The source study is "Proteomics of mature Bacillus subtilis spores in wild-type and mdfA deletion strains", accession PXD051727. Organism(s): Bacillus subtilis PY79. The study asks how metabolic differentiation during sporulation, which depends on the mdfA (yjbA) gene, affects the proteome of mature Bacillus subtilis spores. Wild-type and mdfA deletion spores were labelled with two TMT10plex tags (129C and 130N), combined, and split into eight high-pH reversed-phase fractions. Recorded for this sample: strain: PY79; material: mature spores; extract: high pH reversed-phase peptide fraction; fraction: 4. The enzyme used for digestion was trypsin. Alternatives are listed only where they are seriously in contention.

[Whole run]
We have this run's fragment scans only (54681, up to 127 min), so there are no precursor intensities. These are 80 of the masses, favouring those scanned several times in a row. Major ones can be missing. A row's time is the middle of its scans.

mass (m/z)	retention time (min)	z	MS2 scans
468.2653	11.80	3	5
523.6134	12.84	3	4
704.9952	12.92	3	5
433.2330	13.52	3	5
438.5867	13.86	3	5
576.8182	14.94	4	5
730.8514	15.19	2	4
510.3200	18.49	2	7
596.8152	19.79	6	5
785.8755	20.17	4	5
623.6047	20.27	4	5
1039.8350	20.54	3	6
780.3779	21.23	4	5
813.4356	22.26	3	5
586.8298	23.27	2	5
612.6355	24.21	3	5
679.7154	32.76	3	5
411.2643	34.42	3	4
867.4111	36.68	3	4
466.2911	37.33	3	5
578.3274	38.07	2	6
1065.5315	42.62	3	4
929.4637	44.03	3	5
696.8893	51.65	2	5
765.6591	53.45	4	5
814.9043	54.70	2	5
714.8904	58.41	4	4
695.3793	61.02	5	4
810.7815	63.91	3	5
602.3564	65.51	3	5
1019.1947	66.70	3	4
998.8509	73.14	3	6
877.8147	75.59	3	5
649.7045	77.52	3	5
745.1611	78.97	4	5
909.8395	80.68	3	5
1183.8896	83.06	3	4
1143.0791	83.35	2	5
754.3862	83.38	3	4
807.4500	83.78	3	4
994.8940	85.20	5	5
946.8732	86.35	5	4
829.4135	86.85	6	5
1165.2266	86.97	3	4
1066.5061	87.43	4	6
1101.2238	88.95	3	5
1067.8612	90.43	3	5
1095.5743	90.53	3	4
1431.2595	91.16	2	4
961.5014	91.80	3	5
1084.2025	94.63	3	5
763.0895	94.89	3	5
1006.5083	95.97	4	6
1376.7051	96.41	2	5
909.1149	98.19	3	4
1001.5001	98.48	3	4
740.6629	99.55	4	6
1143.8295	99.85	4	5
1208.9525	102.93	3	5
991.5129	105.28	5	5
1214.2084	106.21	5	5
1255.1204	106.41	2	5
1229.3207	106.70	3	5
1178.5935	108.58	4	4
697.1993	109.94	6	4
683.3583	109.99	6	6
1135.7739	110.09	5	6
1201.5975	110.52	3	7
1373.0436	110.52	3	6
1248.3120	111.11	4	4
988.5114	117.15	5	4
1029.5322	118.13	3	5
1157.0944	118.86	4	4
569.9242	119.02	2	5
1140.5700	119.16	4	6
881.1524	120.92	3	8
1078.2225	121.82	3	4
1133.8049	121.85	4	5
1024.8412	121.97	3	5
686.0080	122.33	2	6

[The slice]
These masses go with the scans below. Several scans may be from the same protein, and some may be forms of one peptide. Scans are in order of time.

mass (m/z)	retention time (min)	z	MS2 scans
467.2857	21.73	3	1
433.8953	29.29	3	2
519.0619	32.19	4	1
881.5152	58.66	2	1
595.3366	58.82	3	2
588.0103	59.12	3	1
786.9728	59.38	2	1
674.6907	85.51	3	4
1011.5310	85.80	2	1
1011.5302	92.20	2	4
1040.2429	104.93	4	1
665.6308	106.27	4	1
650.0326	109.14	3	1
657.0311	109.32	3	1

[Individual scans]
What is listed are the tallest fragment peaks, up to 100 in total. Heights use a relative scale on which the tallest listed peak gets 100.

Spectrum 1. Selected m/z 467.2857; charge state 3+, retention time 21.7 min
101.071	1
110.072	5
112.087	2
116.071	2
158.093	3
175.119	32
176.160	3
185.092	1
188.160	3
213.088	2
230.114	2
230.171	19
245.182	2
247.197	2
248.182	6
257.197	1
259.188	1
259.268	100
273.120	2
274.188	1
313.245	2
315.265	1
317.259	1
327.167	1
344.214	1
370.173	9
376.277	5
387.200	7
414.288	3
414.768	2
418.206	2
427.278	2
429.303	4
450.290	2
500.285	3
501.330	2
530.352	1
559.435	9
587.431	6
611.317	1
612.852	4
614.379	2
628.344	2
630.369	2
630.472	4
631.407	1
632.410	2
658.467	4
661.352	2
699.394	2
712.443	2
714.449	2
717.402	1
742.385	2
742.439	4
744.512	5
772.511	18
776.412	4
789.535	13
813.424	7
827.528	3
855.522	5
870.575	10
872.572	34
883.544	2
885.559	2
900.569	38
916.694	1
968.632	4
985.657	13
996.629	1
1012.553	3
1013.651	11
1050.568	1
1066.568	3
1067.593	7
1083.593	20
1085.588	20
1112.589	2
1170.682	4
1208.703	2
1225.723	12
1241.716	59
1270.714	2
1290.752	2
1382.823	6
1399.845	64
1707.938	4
Explained peaks:
ion	m/z
y1 +R	175.119
y3 +PD	387.200
y4 +L	500.285
y5 +Q	628.344
y6 +N	742.385
y7 +A	813.424
b1 +[TMT6plex]-K[TMT6plex]	587.431
b2 +A	658.467
b3 +N	772.511
b4 +Q	900.569
b5 +L	1013.651
y1-NH3	158.093
y2-NH3	273.120
y3-NH3	370.173
y5-NH3	611.317
b4-NH3	883.544
b5-NH3	996.629
b7-NH3	1208.703
a1	559.435
a2	630.472
a3	744.512
a4	872.572
a5	985.657
precursor	1399.845
Q immonium	101.071
R-NH3 immonium	112.087
intact tag	230.171
Assignment: [TMT6plex]-K[TMT6plex]ANQLPDR (confidence 0.99)
From: Oligopeptidase PepF (pepF, O31605)

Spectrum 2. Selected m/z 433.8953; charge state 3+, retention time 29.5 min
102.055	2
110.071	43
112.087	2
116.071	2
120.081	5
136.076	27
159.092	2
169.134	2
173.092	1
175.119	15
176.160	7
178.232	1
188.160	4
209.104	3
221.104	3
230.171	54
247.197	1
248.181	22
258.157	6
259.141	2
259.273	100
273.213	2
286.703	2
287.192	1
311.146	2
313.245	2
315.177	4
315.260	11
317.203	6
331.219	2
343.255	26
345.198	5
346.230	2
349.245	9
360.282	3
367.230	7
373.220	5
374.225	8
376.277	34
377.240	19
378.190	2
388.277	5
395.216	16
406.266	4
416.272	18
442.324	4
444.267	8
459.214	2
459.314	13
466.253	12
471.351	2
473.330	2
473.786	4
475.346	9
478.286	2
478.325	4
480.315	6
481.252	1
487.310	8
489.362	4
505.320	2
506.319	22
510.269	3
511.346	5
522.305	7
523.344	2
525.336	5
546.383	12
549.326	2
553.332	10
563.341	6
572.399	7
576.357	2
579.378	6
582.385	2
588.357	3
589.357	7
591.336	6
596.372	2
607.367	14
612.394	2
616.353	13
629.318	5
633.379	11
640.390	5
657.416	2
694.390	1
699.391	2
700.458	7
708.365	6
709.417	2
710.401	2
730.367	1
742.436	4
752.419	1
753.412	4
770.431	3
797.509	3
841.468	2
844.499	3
Explained peaks:
ion	m/z
y1 +R	175.119
y3 +HM[Oxidation]	459.214
b1 +[TMT6plex]-L	343.255
b2 +Y	506.319
b3 +T	607.367
b4 +Y	770.431
b5 +A	841.468
y2-CH4SO	258.157
y3-CH4SO	395.216
y4-CH4SO	466.253
y5-CH4SO	629.318
y6-CH4SO	730.367
b3-H2O	589.357
b4-H2O	752.419
a1	315.260
a2	478.325
a3	579.378
a4	742.436
H immonium	110.071
R-NH3 immonium	112.087
Y immonium	136.076
intact tag	230.171
Assignment: [TMT6plex]-LYTYAHM[Oxidation]R (confidence 0.99)
From: Oligopeptidase PepF (pepF, O31605)

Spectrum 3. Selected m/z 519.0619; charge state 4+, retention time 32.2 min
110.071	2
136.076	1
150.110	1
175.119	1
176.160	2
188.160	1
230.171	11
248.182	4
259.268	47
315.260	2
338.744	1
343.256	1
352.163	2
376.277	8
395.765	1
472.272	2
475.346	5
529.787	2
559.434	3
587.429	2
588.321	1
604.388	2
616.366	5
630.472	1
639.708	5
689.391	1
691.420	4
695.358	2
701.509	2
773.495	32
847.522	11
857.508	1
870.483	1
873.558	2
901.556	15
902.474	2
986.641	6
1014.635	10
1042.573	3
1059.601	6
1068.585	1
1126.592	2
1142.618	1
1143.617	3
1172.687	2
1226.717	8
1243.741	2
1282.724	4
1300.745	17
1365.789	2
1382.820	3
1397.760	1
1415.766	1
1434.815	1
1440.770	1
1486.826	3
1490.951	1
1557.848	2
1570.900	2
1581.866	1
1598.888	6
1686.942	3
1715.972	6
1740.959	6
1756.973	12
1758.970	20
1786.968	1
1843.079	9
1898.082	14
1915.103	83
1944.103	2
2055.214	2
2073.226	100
Explained peaks:
ion	m/z
y1 +K[TMT6plex]	376.277
y2 +V	475.346
y3 +E	604.388
y4 +S	691.420
y5 +R	847.522
y7 +PD	1059.601
y8 +L	1172.687
y9 +Q	1300.745
y10 +N[Deamidated]	1415.766
b1 +[TMT6plex]-K[TMT6plex]	587.429
b3 +AN[Deamidated]	773.495
b4 +Q	901.556
b5 +L	1014.635
b7 +PD	1226.717
b8 +R	1382.820
b10 +SE	1598.888
y7-NH3	1042.573
y9-H2O	1282.724
y10-H2O	1397.760
b8-NH3	1365.789
b10-NH3	1581.866
a1	559.434
a2	630.472
a4	873.558
a5	986.641
a10	1570.900
precursor	2073.226
intact tag	230.171
Assignment: [TMT6plex]-K[TMT6plex]AN[Deamidated]QLPDRSEVK[TMT6plex] (confidence 0.98)
From: Oligopeptidase PepF (pepF, O31605)

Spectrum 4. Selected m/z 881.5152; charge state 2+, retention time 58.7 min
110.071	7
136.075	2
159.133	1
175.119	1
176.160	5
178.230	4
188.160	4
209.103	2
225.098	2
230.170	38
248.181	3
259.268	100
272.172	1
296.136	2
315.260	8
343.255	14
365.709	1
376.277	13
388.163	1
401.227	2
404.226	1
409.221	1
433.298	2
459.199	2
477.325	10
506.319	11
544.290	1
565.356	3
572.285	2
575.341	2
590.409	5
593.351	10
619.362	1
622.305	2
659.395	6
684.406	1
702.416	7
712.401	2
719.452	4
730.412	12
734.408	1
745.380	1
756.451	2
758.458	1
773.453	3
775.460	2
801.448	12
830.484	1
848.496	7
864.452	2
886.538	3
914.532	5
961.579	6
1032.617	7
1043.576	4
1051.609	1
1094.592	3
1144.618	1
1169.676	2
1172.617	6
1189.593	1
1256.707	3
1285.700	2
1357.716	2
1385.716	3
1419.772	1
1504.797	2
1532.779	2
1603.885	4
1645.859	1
Explained peaks:
ion	m/z
y1 +K[TMT6plex]	376.277
y2 +T	477.325
y3 +I	590.409
y4 +E	719.452
y5 +E	848.496
y6 +I	961.579
y7 +A	1032.617
y8 +H	1169.676
y9 +S	1256.707
y10 +Y	1419.772
b1 +[TMT6plex]-L	343.255
b2 +Y	506.319
b3 +S	593.351
b4 +H	730.412
b5 +A	801.448
b5++	401.227
b6 +I	914.532
b7 +E	1043.576
b8 +E	1172.617
b9 +I	1285.700
y5-H2O	830.484
b3-H2O	575.341
b4-H2O	712.401
a1	315.260
a3	565.356
a4	702.416
a5	773.453
a6	886.538
a8	1144.618
int. HA	209.103
int. SH	225.098
int. SHA	296.136
int. YSH	388.163
int. SHAI	409.221
int. YSHA	459.199
H immonium	110.071
Y immonium	136.075
intact tag	230.170
Assignment: [TMT6plex]-LYSHAIEEITK[TMT6plex] (confidence 0.99)
From: Oligopeptidase PepF (pepF, O31605)
Probable second peptide in the scan: [TMT6plex]-NYDK[TMT6plex]DQYFLTHVPEGK[TMT6plex] [z=3] - y2 433.298, b3 622.305, y4 659.395, y5 758.458, b5 1094.592, b7 1385.716, b8 1532.779, b9 1645.859

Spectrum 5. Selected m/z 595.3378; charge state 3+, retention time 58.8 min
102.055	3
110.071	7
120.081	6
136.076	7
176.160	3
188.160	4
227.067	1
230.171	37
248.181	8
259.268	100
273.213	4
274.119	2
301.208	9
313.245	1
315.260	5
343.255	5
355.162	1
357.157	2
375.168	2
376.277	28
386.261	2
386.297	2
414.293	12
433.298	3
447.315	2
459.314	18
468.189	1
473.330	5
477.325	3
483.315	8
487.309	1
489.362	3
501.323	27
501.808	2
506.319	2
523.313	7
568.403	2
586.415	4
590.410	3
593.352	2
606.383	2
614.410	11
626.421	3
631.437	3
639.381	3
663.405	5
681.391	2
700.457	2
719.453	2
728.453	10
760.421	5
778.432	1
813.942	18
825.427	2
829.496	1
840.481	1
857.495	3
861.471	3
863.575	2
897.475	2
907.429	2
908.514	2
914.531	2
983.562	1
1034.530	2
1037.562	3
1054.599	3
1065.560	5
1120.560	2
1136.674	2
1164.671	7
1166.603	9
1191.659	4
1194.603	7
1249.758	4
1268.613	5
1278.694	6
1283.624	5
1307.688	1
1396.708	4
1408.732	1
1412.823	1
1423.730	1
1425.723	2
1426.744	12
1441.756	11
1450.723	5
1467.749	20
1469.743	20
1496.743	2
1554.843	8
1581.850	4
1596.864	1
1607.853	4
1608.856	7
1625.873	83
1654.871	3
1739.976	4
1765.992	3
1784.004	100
Against scan 4, this peptide measures about 21.98 Da heavier. Recurring here: that scan's b1, b2, b3, b6, y1, y2, y3 and y4. Shifted by that mass: that scan's b7 to 1065.560, b8 to 1194.603, b9 to 1307.688, y6 to 983.562, y7 to 1054.599.
Explained peaks:
ion	m/z
y1 +K[TMT6plex]	376.277
y2 +T	477.325
y3 +I	590.410
y4 +E	719.453
y6 +IE[Cation:Na]	983.562
y7 +A	1054.599
y8 +H	1191.659
y9 +S	1278.694
y10 +Y	1441.756
b1 +[TMT6plex]-L	343.255
b2 +Y	506.319
b3 +S	593.352
b6 +HAI	914.531
b7 +E[Cation:Na]	1065.560
b8 +E	1194.603
b9 +I	1307.688
b10 +T	1408.732
y2-H2O	459.314
a1	315.260
a7	1037.562
a8	1166.603
precursor	1784.004
E immonium	102.055
H immonium	110.071
Y immonium	136.076
intact tag	230.171
Assignment: [TMT6plex]-LYSHAIEEITK[TMT6plex] with a sodium ion in place of a proton (+21.982 Da); the site is not settled (confidence 0.90)
From: Oligopeptidase PepF (pepF, O31605)

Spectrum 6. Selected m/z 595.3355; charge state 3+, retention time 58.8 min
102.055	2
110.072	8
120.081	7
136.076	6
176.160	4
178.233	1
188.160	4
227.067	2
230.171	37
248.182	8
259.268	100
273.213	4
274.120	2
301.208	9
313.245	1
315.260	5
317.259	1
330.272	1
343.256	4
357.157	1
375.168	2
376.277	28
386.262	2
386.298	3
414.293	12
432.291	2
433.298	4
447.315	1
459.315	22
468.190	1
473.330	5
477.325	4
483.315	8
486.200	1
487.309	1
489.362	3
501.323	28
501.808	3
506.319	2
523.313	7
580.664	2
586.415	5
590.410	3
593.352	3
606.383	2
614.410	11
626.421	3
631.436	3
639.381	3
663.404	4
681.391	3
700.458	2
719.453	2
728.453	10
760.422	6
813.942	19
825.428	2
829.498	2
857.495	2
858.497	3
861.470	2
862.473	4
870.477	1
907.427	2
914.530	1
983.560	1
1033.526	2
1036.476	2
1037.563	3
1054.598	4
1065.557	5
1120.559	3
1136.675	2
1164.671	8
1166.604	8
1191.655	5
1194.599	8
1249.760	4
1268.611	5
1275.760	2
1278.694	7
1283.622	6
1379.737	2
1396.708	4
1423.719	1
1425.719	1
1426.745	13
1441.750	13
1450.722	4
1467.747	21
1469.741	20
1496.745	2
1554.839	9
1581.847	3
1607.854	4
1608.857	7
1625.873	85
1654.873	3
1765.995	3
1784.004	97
Same precursor as scan 5 and at about the same time. The peaks in common include scan 5's y2, y3, y4, y6, y7, y8, y9 and y10.
Explained peaks:
ion	m/z
y1 +K[TMT6plex]	376.277
y2 +T	477.325
y3 +I	590.410
y4 +E	719.453
y5 +E[Cation:Na]	870.477
y6 +I	983.560
y7 +A	1054.598
y8 +H	1191.655
y9 +S	1278.694
y10 +Y	1441.750
b1 +[TMT6plex]-L	343.256
b2 +Y	506.319
b3 +S	593.352
b6 +HAI	914.530
b7 +E[Cation:Na]	1065.557
b8 +E	1194.599
y2-H2O	459.315
a1	315.260
a7	1037.563
a8	1166.604
precursor	1784.004
E immonium	102.055
H immonium	110.072
Y immonium	136.076
intact tag	230.171
Assignment: [TMT6plex]-LYSHAIEEITK[TMT6plex], carrying a sodium ion in place of a proton (+21.982 Da) at an undetermined site (confidence 0.90)
From: Oligopeptidase PepF (pepF, O31605)

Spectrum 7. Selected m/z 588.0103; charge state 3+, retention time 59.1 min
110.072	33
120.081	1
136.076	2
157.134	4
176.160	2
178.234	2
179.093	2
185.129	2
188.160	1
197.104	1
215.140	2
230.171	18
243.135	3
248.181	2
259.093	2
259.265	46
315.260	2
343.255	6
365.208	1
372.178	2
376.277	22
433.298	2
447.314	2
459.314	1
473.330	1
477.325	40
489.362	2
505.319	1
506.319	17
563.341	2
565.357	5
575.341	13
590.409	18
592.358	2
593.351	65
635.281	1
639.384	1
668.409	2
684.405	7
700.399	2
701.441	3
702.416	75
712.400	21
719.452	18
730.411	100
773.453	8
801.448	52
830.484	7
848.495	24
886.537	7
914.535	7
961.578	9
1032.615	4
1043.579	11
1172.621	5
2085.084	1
The same neutral mass as scan 4, at another charge and at about the same time. The peaks in common include that scan's b8, y1, y2, y3, y4, y5, y6 and y7.
Explained peaks:
ion	m/z
y1 +K[TMT6plex]	376.277
y2 +T	477.325
y3 +I	590.409
y4 +E	719.452
y5 +E	848.495
y6 +I	961.578
y7 +A	1032.615
b1 +[TMT6plex]-L	343.255
b2 +Y	506.319
b3 +S	593.351
b4 +H	730.411
b5 +A	801.448
b6 +I	914.535
b7 +E	1043.579
b8 +E	1172.621
y2-H2O	459.314
y4-H2O	701.441
y5-H2O	830.484
b3-H2O	575.341
b4-H2O	712.400
a1	315.260
a3	565.357
a4	702.416
a5	773.453
a6	886.537
int. AI-CO	157.134
int. AI	185.129
int. IT	215.140
int. IE	243.135
int. EE	259.093
int. IEE	372.178
H immonium	110.072
Y immonium	136.076
intact tag	230.171
Assignment: [TMT6plex]-LYSHAIEEITK[TMT6plex] (confidence 0.99)
From: Oligopeptidase PepF (pepF, O31605)

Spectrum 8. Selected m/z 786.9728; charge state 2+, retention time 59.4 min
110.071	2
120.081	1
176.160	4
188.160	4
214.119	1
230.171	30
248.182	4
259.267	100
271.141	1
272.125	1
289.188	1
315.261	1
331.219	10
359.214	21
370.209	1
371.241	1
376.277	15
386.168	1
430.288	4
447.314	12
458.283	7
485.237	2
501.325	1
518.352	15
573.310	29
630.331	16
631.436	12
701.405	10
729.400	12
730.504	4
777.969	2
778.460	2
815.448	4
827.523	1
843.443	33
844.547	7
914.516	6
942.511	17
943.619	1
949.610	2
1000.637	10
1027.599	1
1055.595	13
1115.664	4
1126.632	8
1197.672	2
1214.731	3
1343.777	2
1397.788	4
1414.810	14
Explained peaks:
ion	m/z
y1 +K[TMT6plex]	376.277
y2 +A	447.314
y3 +A	518.352
y4 +L	631.436
y5 +V	730.504
y6 +N	844.547
y7 +V	943.619
y8 +G	1000.637
y9 +D	1115.664
y10 +V	1214.731
b1 +[TMT6plex]-E	359.214
b2 +V	458.283
b3 +D	573.310
b4 +G	630.331
b5 +V	729.400
b6 +N	843.443
b7 +V	942.511
b8 +L	1055.595
b9 +A	1126.632
b10 +A	1197.672
y3-NH3	501.325
y6-NH3	827.523
a1	331.219
a2	430.288
a5	701.405
a6	815.448
a7	914.516
a8	1027.599
precursor-H2O++	777.969
precursor-NH3++	778.460
int. VN	214.119
int. GVN	271.141
int. VDG	272.125
int. GVNV	370.209
int. DGVN	386.168
intact tag	230.171
Assignment: [TMT6plex]-EVDGVNVLAAK[TMT6plex] (confidence 0.99)
From: Alanine--tRNA ligase (alaS, O34526)

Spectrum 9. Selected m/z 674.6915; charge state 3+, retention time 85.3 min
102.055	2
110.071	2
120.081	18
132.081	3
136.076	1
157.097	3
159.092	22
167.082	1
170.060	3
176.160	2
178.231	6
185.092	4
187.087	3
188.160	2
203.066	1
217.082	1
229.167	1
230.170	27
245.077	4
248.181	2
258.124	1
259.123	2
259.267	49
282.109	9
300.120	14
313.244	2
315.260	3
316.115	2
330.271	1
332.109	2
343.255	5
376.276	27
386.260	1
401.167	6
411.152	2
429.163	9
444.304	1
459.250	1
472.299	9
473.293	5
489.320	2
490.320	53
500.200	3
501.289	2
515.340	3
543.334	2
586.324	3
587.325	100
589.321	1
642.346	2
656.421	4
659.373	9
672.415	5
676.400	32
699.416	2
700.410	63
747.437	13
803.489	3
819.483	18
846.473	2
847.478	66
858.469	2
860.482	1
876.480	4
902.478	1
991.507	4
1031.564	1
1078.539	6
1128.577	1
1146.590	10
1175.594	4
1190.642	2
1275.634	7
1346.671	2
Explained peaks:
ion	m/z
y1 +K[TMT6plex]	376.276
y2 +N	490.320
y3 +W	676.400
y4 +A	747.437
y5 +E	876.480
y6 +D	991.507
y7 +S	1078.539
y8 +P	1175.594
b1 +[TMT6plex]-L	343.255
b2 +E	472.299
b3 +D	587.325
b4 +I	700.410
b5 +F	847.478
b7 +PS	1031.564
b8 +D	1146.590
b9 +E	1275.634
b10 +A	1346.671
y2-NH3	473.293
y3-NH3	659.373
y5-H2O	858.469
b8-H2O	1128.577
a1	315.260
a2	444.304
a4	672.415
a5	819.483
int. PS-CO	157.097
int. PS-H2O	167.082
int. PS	185.092
int. SD	203.066
int. ED-CO	217.082
int. ED	245.077
int. AW	258.124
int. PSD-H2O	282.109
int. PSD	300.120
int. DEA	316.115
int. SDE	332.109
int. PSDE	429.163
int. PSDEA	500.200
E immonium	102.055
F immonium	120.081
W immonium	159.092
intact tag	230.170
Assignment: [TMT6plex]-LEDIFPSDEAWNK[TMT6plex] (confidence 0.99)
From: Oligopeptidase PepF (pepF, O31605)

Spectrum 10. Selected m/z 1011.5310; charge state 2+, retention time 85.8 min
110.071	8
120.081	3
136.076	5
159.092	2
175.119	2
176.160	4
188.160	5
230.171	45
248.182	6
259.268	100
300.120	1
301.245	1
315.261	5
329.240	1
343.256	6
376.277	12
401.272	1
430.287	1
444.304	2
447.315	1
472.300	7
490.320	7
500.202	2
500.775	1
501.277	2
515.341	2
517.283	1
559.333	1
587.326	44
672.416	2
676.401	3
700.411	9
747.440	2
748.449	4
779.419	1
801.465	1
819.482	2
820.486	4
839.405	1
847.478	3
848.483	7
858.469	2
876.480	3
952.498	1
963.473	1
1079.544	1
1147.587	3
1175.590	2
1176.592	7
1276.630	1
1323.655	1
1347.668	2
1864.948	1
The same neutral mass as scan 9, in a different charge state. The peaks in common include that scan's b4, b5, y1, y2, y3, y4, y5 and y8.
Explained peaks:
ion	m/z
y1 +K[TMT6plex]	376.277
y2 +N	490.320
y3 +W	676.401
y4 +A	747.440
y5 +E	876.480
y8 +PSD	1175.590
b1 +[TMT6plex]-L	343.256
b2 +E	472.300
b3 +D	587.326
b4 +I	700.411
b5 +F	847.478
y5-H2O	858.469
a1	315.261
a2	444.304
a3	559.333
a4	672.416
a5	819.482
int. PSD	300.120
int. PSDEA	500.202
F immonium	120.081
W immonium	159.092
intact tag	230.171
Assignment: [TMT6plex]-LEDIFPSDEAWNK[TMT6plex] (confidence 0.99)
From: Oligopeptidase PepF (pepF, O31605)

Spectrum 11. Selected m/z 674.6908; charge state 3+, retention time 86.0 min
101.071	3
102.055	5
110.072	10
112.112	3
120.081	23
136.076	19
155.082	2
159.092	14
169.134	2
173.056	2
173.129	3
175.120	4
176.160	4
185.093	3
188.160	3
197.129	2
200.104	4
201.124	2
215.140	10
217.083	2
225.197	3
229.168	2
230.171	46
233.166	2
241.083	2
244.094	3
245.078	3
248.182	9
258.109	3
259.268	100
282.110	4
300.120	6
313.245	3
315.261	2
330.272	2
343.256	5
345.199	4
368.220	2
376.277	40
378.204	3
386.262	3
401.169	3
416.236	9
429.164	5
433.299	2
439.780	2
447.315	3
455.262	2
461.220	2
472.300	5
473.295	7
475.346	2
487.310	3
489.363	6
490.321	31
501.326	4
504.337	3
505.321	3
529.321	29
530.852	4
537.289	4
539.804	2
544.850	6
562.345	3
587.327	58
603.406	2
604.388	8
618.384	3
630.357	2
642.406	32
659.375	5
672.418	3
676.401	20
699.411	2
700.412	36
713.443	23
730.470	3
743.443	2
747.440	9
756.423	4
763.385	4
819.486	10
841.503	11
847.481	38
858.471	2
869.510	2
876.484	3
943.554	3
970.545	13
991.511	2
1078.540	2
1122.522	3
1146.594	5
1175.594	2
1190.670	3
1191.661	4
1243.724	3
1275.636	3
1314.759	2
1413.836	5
The same precursor as scan 9. Shared peaks include that scan's y1, y2, y3, y4, y5, y6, y7 and y8.
Explained peaks:
ion	m/z
y1 +K[TMT6plex]	376.277
y2 +N	490.321
y3 +W	676.401
y4 +A	747.440
y5 +E	876.484
y6 +D	991.511
y7 +S	1078.540
y8 +P	1175.594
b1 +[TMT6plex]-L	343.256
b2 +E	472.300
b3 +D	587.327
b4 +I	700.412
b5 +F	847.481
b8 +PSD	1146.594
b9 +E	1275.636
y2-NH3	473.295
y3-NH3	659.375
y5-H2O	858.471
a1	315.261
a4	672.418
a5	819.486
int. PSD-H2O	282.110
int. PSD	300.120
int. PSDE	429.164
E immonium	102.055
F immonium	120.081
W immonium	159.092
intact tag	230.171
Assignment: [TMT6plex]-LEDIFPSDEAWNK[TMT6plex] (confidence 0.99)
From: Oligopeptidase PepF (pepF, O31605)

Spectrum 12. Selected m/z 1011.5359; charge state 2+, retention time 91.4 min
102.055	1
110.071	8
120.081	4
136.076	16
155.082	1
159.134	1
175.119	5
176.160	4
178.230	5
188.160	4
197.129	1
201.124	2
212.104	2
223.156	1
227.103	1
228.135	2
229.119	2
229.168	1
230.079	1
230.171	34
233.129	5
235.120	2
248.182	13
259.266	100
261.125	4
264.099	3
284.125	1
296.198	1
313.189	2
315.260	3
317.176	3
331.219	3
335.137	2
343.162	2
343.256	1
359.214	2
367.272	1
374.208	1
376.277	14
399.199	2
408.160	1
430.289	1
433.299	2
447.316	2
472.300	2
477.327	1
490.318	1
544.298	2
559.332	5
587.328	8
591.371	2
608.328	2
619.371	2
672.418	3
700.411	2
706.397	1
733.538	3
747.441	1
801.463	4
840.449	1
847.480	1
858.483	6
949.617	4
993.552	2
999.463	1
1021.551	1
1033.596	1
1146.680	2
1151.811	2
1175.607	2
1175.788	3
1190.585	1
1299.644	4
The same neutral mass as scan 9, at another charge, but 6 min later. The peaks in common include that scan's b2, b3, b4, b5, y1, y2, y4 and y8.
Explained peaks:
ion	m/z
y1 +K[TMT6plex]	376.277
y2 +N	490.318
y4 +AW	747.441
y8	1175.607
b1 +[TMT6plex]-L	343.256
b2 +E	472.300
b3 +D	587.328
b4 +I	700.411
b5 +F	847.480
a1	315.260
a3	559.332
a4	672.418
E immonium	102.055
F immonium	120.081
intact tag	230.171
Assignment: [TMT6plex]-LEDIFPSDEAWNK[TMT6plex] (confidence 0.99)
From: Oligopeptidase PepF (pepF, O31605)

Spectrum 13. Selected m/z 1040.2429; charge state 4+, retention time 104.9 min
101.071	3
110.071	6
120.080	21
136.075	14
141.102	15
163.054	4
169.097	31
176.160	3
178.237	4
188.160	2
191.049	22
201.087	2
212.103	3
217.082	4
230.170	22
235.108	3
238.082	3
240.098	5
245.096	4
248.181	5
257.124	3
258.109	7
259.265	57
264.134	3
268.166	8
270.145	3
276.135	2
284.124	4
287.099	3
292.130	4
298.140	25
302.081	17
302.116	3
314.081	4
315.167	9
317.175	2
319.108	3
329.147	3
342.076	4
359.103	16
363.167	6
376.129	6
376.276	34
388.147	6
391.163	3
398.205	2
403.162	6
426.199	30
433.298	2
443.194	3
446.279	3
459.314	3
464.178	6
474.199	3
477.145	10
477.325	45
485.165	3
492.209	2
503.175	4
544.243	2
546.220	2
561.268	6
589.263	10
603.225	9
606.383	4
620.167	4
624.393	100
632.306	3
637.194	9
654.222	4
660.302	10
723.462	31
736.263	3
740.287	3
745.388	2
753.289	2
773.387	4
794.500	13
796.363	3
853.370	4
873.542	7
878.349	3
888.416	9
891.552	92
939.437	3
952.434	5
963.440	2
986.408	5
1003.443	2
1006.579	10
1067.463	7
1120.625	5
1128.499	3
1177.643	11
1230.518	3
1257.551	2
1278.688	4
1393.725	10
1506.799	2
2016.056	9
Explained peaks: no ion series assigned
Assignment: no confident match

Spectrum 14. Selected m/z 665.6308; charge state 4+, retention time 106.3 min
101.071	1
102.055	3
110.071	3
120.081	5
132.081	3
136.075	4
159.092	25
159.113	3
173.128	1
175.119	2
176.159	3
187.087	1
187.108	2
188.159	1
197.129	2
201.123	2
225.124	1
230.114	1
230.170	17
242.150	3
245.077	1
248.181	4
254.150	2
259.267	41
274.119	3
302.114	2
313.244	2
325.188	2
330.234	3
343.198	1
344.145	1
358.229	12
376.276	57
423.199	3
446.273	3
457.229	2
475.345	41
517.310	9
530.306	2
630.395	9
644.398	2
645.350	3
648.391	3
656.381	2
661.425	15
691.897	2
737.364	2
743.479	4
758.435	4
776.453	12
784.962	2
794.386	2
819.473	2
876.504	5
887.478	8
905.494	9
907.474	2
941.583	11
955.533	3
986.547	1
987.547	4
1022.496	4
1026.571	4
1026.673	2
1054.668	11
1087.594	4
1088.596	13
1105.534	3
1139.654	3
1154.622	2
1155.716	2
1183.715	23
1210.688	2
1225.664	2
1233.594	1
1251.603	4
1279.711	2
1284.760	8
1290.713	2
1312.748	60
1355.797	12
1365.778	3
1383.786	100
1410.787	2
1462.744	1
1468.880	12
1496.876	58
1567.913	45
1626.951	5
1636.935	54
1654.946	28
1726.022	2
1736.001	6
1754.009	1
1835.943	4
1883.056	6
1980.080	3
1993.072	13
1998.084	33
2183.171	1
Explained peaks:
ion	m/z
y1 +K[TMT6plex]	376.276
y2 +V	475.345
y3 +W	661.425
y4 +D	776.453
y5 +E	905.494
b1 +[TMT6plex]-Q	358.229
b4 +PEK[TMT6plex]	941.583
b5 +L	1054.668
b6 +E	1183.715
b7 +E	1312.748
b8 +A	1383.786
b9 +L	1496.876
b10 +A	1567.913
b11 +S	1654.946
b12 +V	1754.009
b13 +E	1883.056
b14 +D	1998.084
y3-NH3	644.398
y4-H2O	758.435
y5-H2O	887.478
y6-H2O	986.547
b8-H2O	1365.778
b11-H2O	1636.935
b12-H2O	1736.001
b14-H2O	1980.080
a1	330.234
a5	1026.673
a6	1155.716
a7	1284.760
a8	1355.797
a9	1468.880
a11	1626.951
a12	1726.022
int. SV-CO	159.113
int. SV	187.108
int. ED	245.077
int. DW-CO	274.119
int. DW	302.114
int. ALAS	343.198
int. VED	344.145
int. PEK[TMT6plex]LEE	955.533
Q immonium	101.071
E immonium	102.055
W immonium	159.092
intact tag	230.170
y6-H2O 13C	987.547
Assignment: [TMT6plex]-QPEK[TMT6plex]LEEALASVEDWVK[TMT6plex] selected as M+1 (confidence 0.99)
From: Alanine--tRNA ligase (alaS, O34526)

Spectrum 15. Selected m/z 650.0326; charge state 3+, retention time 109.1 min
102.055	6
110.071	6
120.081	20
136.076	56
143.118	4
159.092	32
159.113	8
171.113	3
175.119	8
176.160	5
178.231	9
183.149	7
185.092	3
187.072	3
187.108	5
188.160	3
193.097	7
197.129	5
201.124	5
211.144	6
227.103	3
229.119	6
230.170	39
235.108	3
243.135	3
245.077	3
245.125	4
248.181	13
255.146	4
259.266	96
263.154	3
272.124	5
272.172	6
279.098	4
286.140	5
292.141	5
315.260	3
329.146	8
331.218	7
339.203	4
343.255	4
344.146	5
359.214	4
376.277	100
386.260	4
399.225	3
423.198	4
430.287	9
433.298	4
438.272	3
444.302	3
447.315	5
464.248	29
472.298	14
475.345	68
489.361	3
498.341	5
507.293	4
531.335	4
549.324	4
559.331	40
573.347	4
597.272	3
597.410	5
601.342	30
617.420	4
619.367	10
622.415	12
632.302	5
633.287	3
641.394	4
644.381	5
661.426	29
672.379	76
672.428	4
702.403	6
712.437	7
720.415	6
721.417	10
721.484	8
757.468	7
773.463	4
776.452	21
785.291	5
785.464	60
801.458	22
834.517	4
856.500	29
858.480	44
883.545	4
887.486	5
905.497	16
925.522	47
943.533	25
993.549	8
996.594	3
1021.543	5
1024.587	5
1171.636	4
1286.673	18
Explained peaks:
ion	m/z
y1 +K[TMT6plex]	376.277
y2 +V	475.345
y3 +W	661.426
y3++	331.218
y4 +D	776.452
y5 +E	905.497
b1 +[TMT6plex]-L	343.255
b2 +E	472.298
b3 +E	601.342
b4 +A	672.379
b5 +L	785.464
b6 +A	856.500
b7 +S	943.533
b9 +VE	1171.636
b10 +D	1286.673
y5-H2O	887.486
b7-H2O	925.522
b8-H2O	1024.587
a1	315.260
a2	444.302
a3	573.347
a4	644.381
a5	757.468
int. SV-CO	159.113
int. SV	187.108
int. VE-CO	201.124
int. VE	229.119
int. ED	245.077
int. VED	344.146
E immonium	102.055
W immonium	159.092
intact tag	230.170
Assignment: [TMT6plex]-LEEALASVEDWVK[TMT6plex] selected as M+1 (confidence 0.99)
From: Alanine--tRNA ligase (alaS, O34526)

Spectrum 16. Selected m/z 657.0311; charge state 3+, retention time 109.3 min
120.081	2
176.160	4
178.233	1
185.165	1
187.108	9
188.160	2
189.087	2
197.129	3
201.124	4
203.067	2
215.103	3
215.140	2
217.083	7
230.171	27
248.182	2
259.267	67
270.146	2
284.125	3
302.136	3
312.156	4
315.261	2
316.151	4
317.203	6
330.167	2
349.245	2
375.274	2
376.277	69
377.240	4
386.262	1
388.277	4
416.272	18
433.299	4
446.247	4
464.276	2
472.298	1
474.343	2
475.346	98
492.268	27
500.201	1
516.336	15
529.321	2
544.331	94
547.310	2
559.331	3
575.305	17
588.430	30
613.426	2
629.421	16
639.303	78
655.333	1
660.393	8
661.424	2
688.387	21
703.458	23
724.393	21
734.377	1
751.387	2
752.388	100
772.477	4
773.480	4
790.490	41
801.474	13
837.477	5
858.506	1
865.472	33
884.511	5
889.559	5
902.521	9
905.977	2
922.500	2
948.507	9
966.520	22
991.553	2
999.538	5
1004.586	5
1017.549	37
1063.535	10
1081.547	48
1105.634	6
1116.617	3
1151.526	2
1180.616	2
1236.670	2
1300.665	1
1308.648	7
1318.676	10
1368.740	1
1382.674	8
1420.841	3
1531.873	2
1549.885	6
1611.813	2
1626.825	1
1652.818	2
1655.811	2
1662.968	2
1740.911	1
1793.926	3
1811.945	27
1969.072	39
Explained peaks: no ion series assigned
Assignment: unidentified

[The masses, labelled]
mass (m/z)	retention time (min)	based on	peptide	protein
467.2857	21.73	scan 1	[TMT6plex]-K[TMT6plex]ANQLPDR	pepF
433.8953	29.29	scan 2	[TMT6plex]-LYTYAHM[Oxidation]R	pepF
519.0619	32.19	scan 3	[TMT6plex]-K[TMT6plex]AN[Deamidated]QLPDRSEVK[TMT6plex]	pepF
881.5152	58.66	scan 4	[TMT6plex]-LYSHAIEEITK[TMT6plex]	pepF
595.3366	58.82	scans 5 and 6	[TMT6plex]-LYSHAIEEITK[TMT6plex] + a sodium ion in place of a proton (+21.982 Da) (site open)	pepF
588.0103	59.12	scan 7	[TMT6plex]-LYSHAIEEITK[TMT6plex]	pepF
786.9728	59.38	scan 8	[TMT6plex]-EVDGVNVLAAK[TMT6plex]	alaS
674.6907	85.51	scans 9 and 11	[TMT6plex]-LEDIFPSDEAWNK[TMT6plex]	pepF
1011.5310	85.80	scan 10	[TMT6plex]-LEDIFPSDEAWNK[TMT6plex]	pepF
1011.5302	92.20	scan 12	[TMT6plex]-LEDIFPSDEAWNK[TMT6plex]	pepF
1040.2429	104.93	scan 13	not assigned	-
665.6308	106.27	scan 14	[TMT6plex]-QPEK[TMT6plex]LEEALASVEDWVK[TMT6plex] selected as M+1	alaS
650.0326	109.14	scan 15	[TMT6plex]-LEEALASVEDWVK[TMT6plex] selected as M+1	alaS
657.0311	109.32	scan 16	not assigned	-

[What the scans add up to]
- Scans 1, 2, 3, 4, 5, 6, 7, 9, 10, 11 and 12: 5 peptides of Oligopeptidase PepF (pepF, O31605). These scans cover residues 67-78, 85-97, 140-147 and 202-212 of its 670 residues.
- Scans 8, 14 and 15: 3 peptides of Alanine--tRNA ligase (alaS, O34526). These scans cover residues 769-779 and 859-875 of its 878 residues.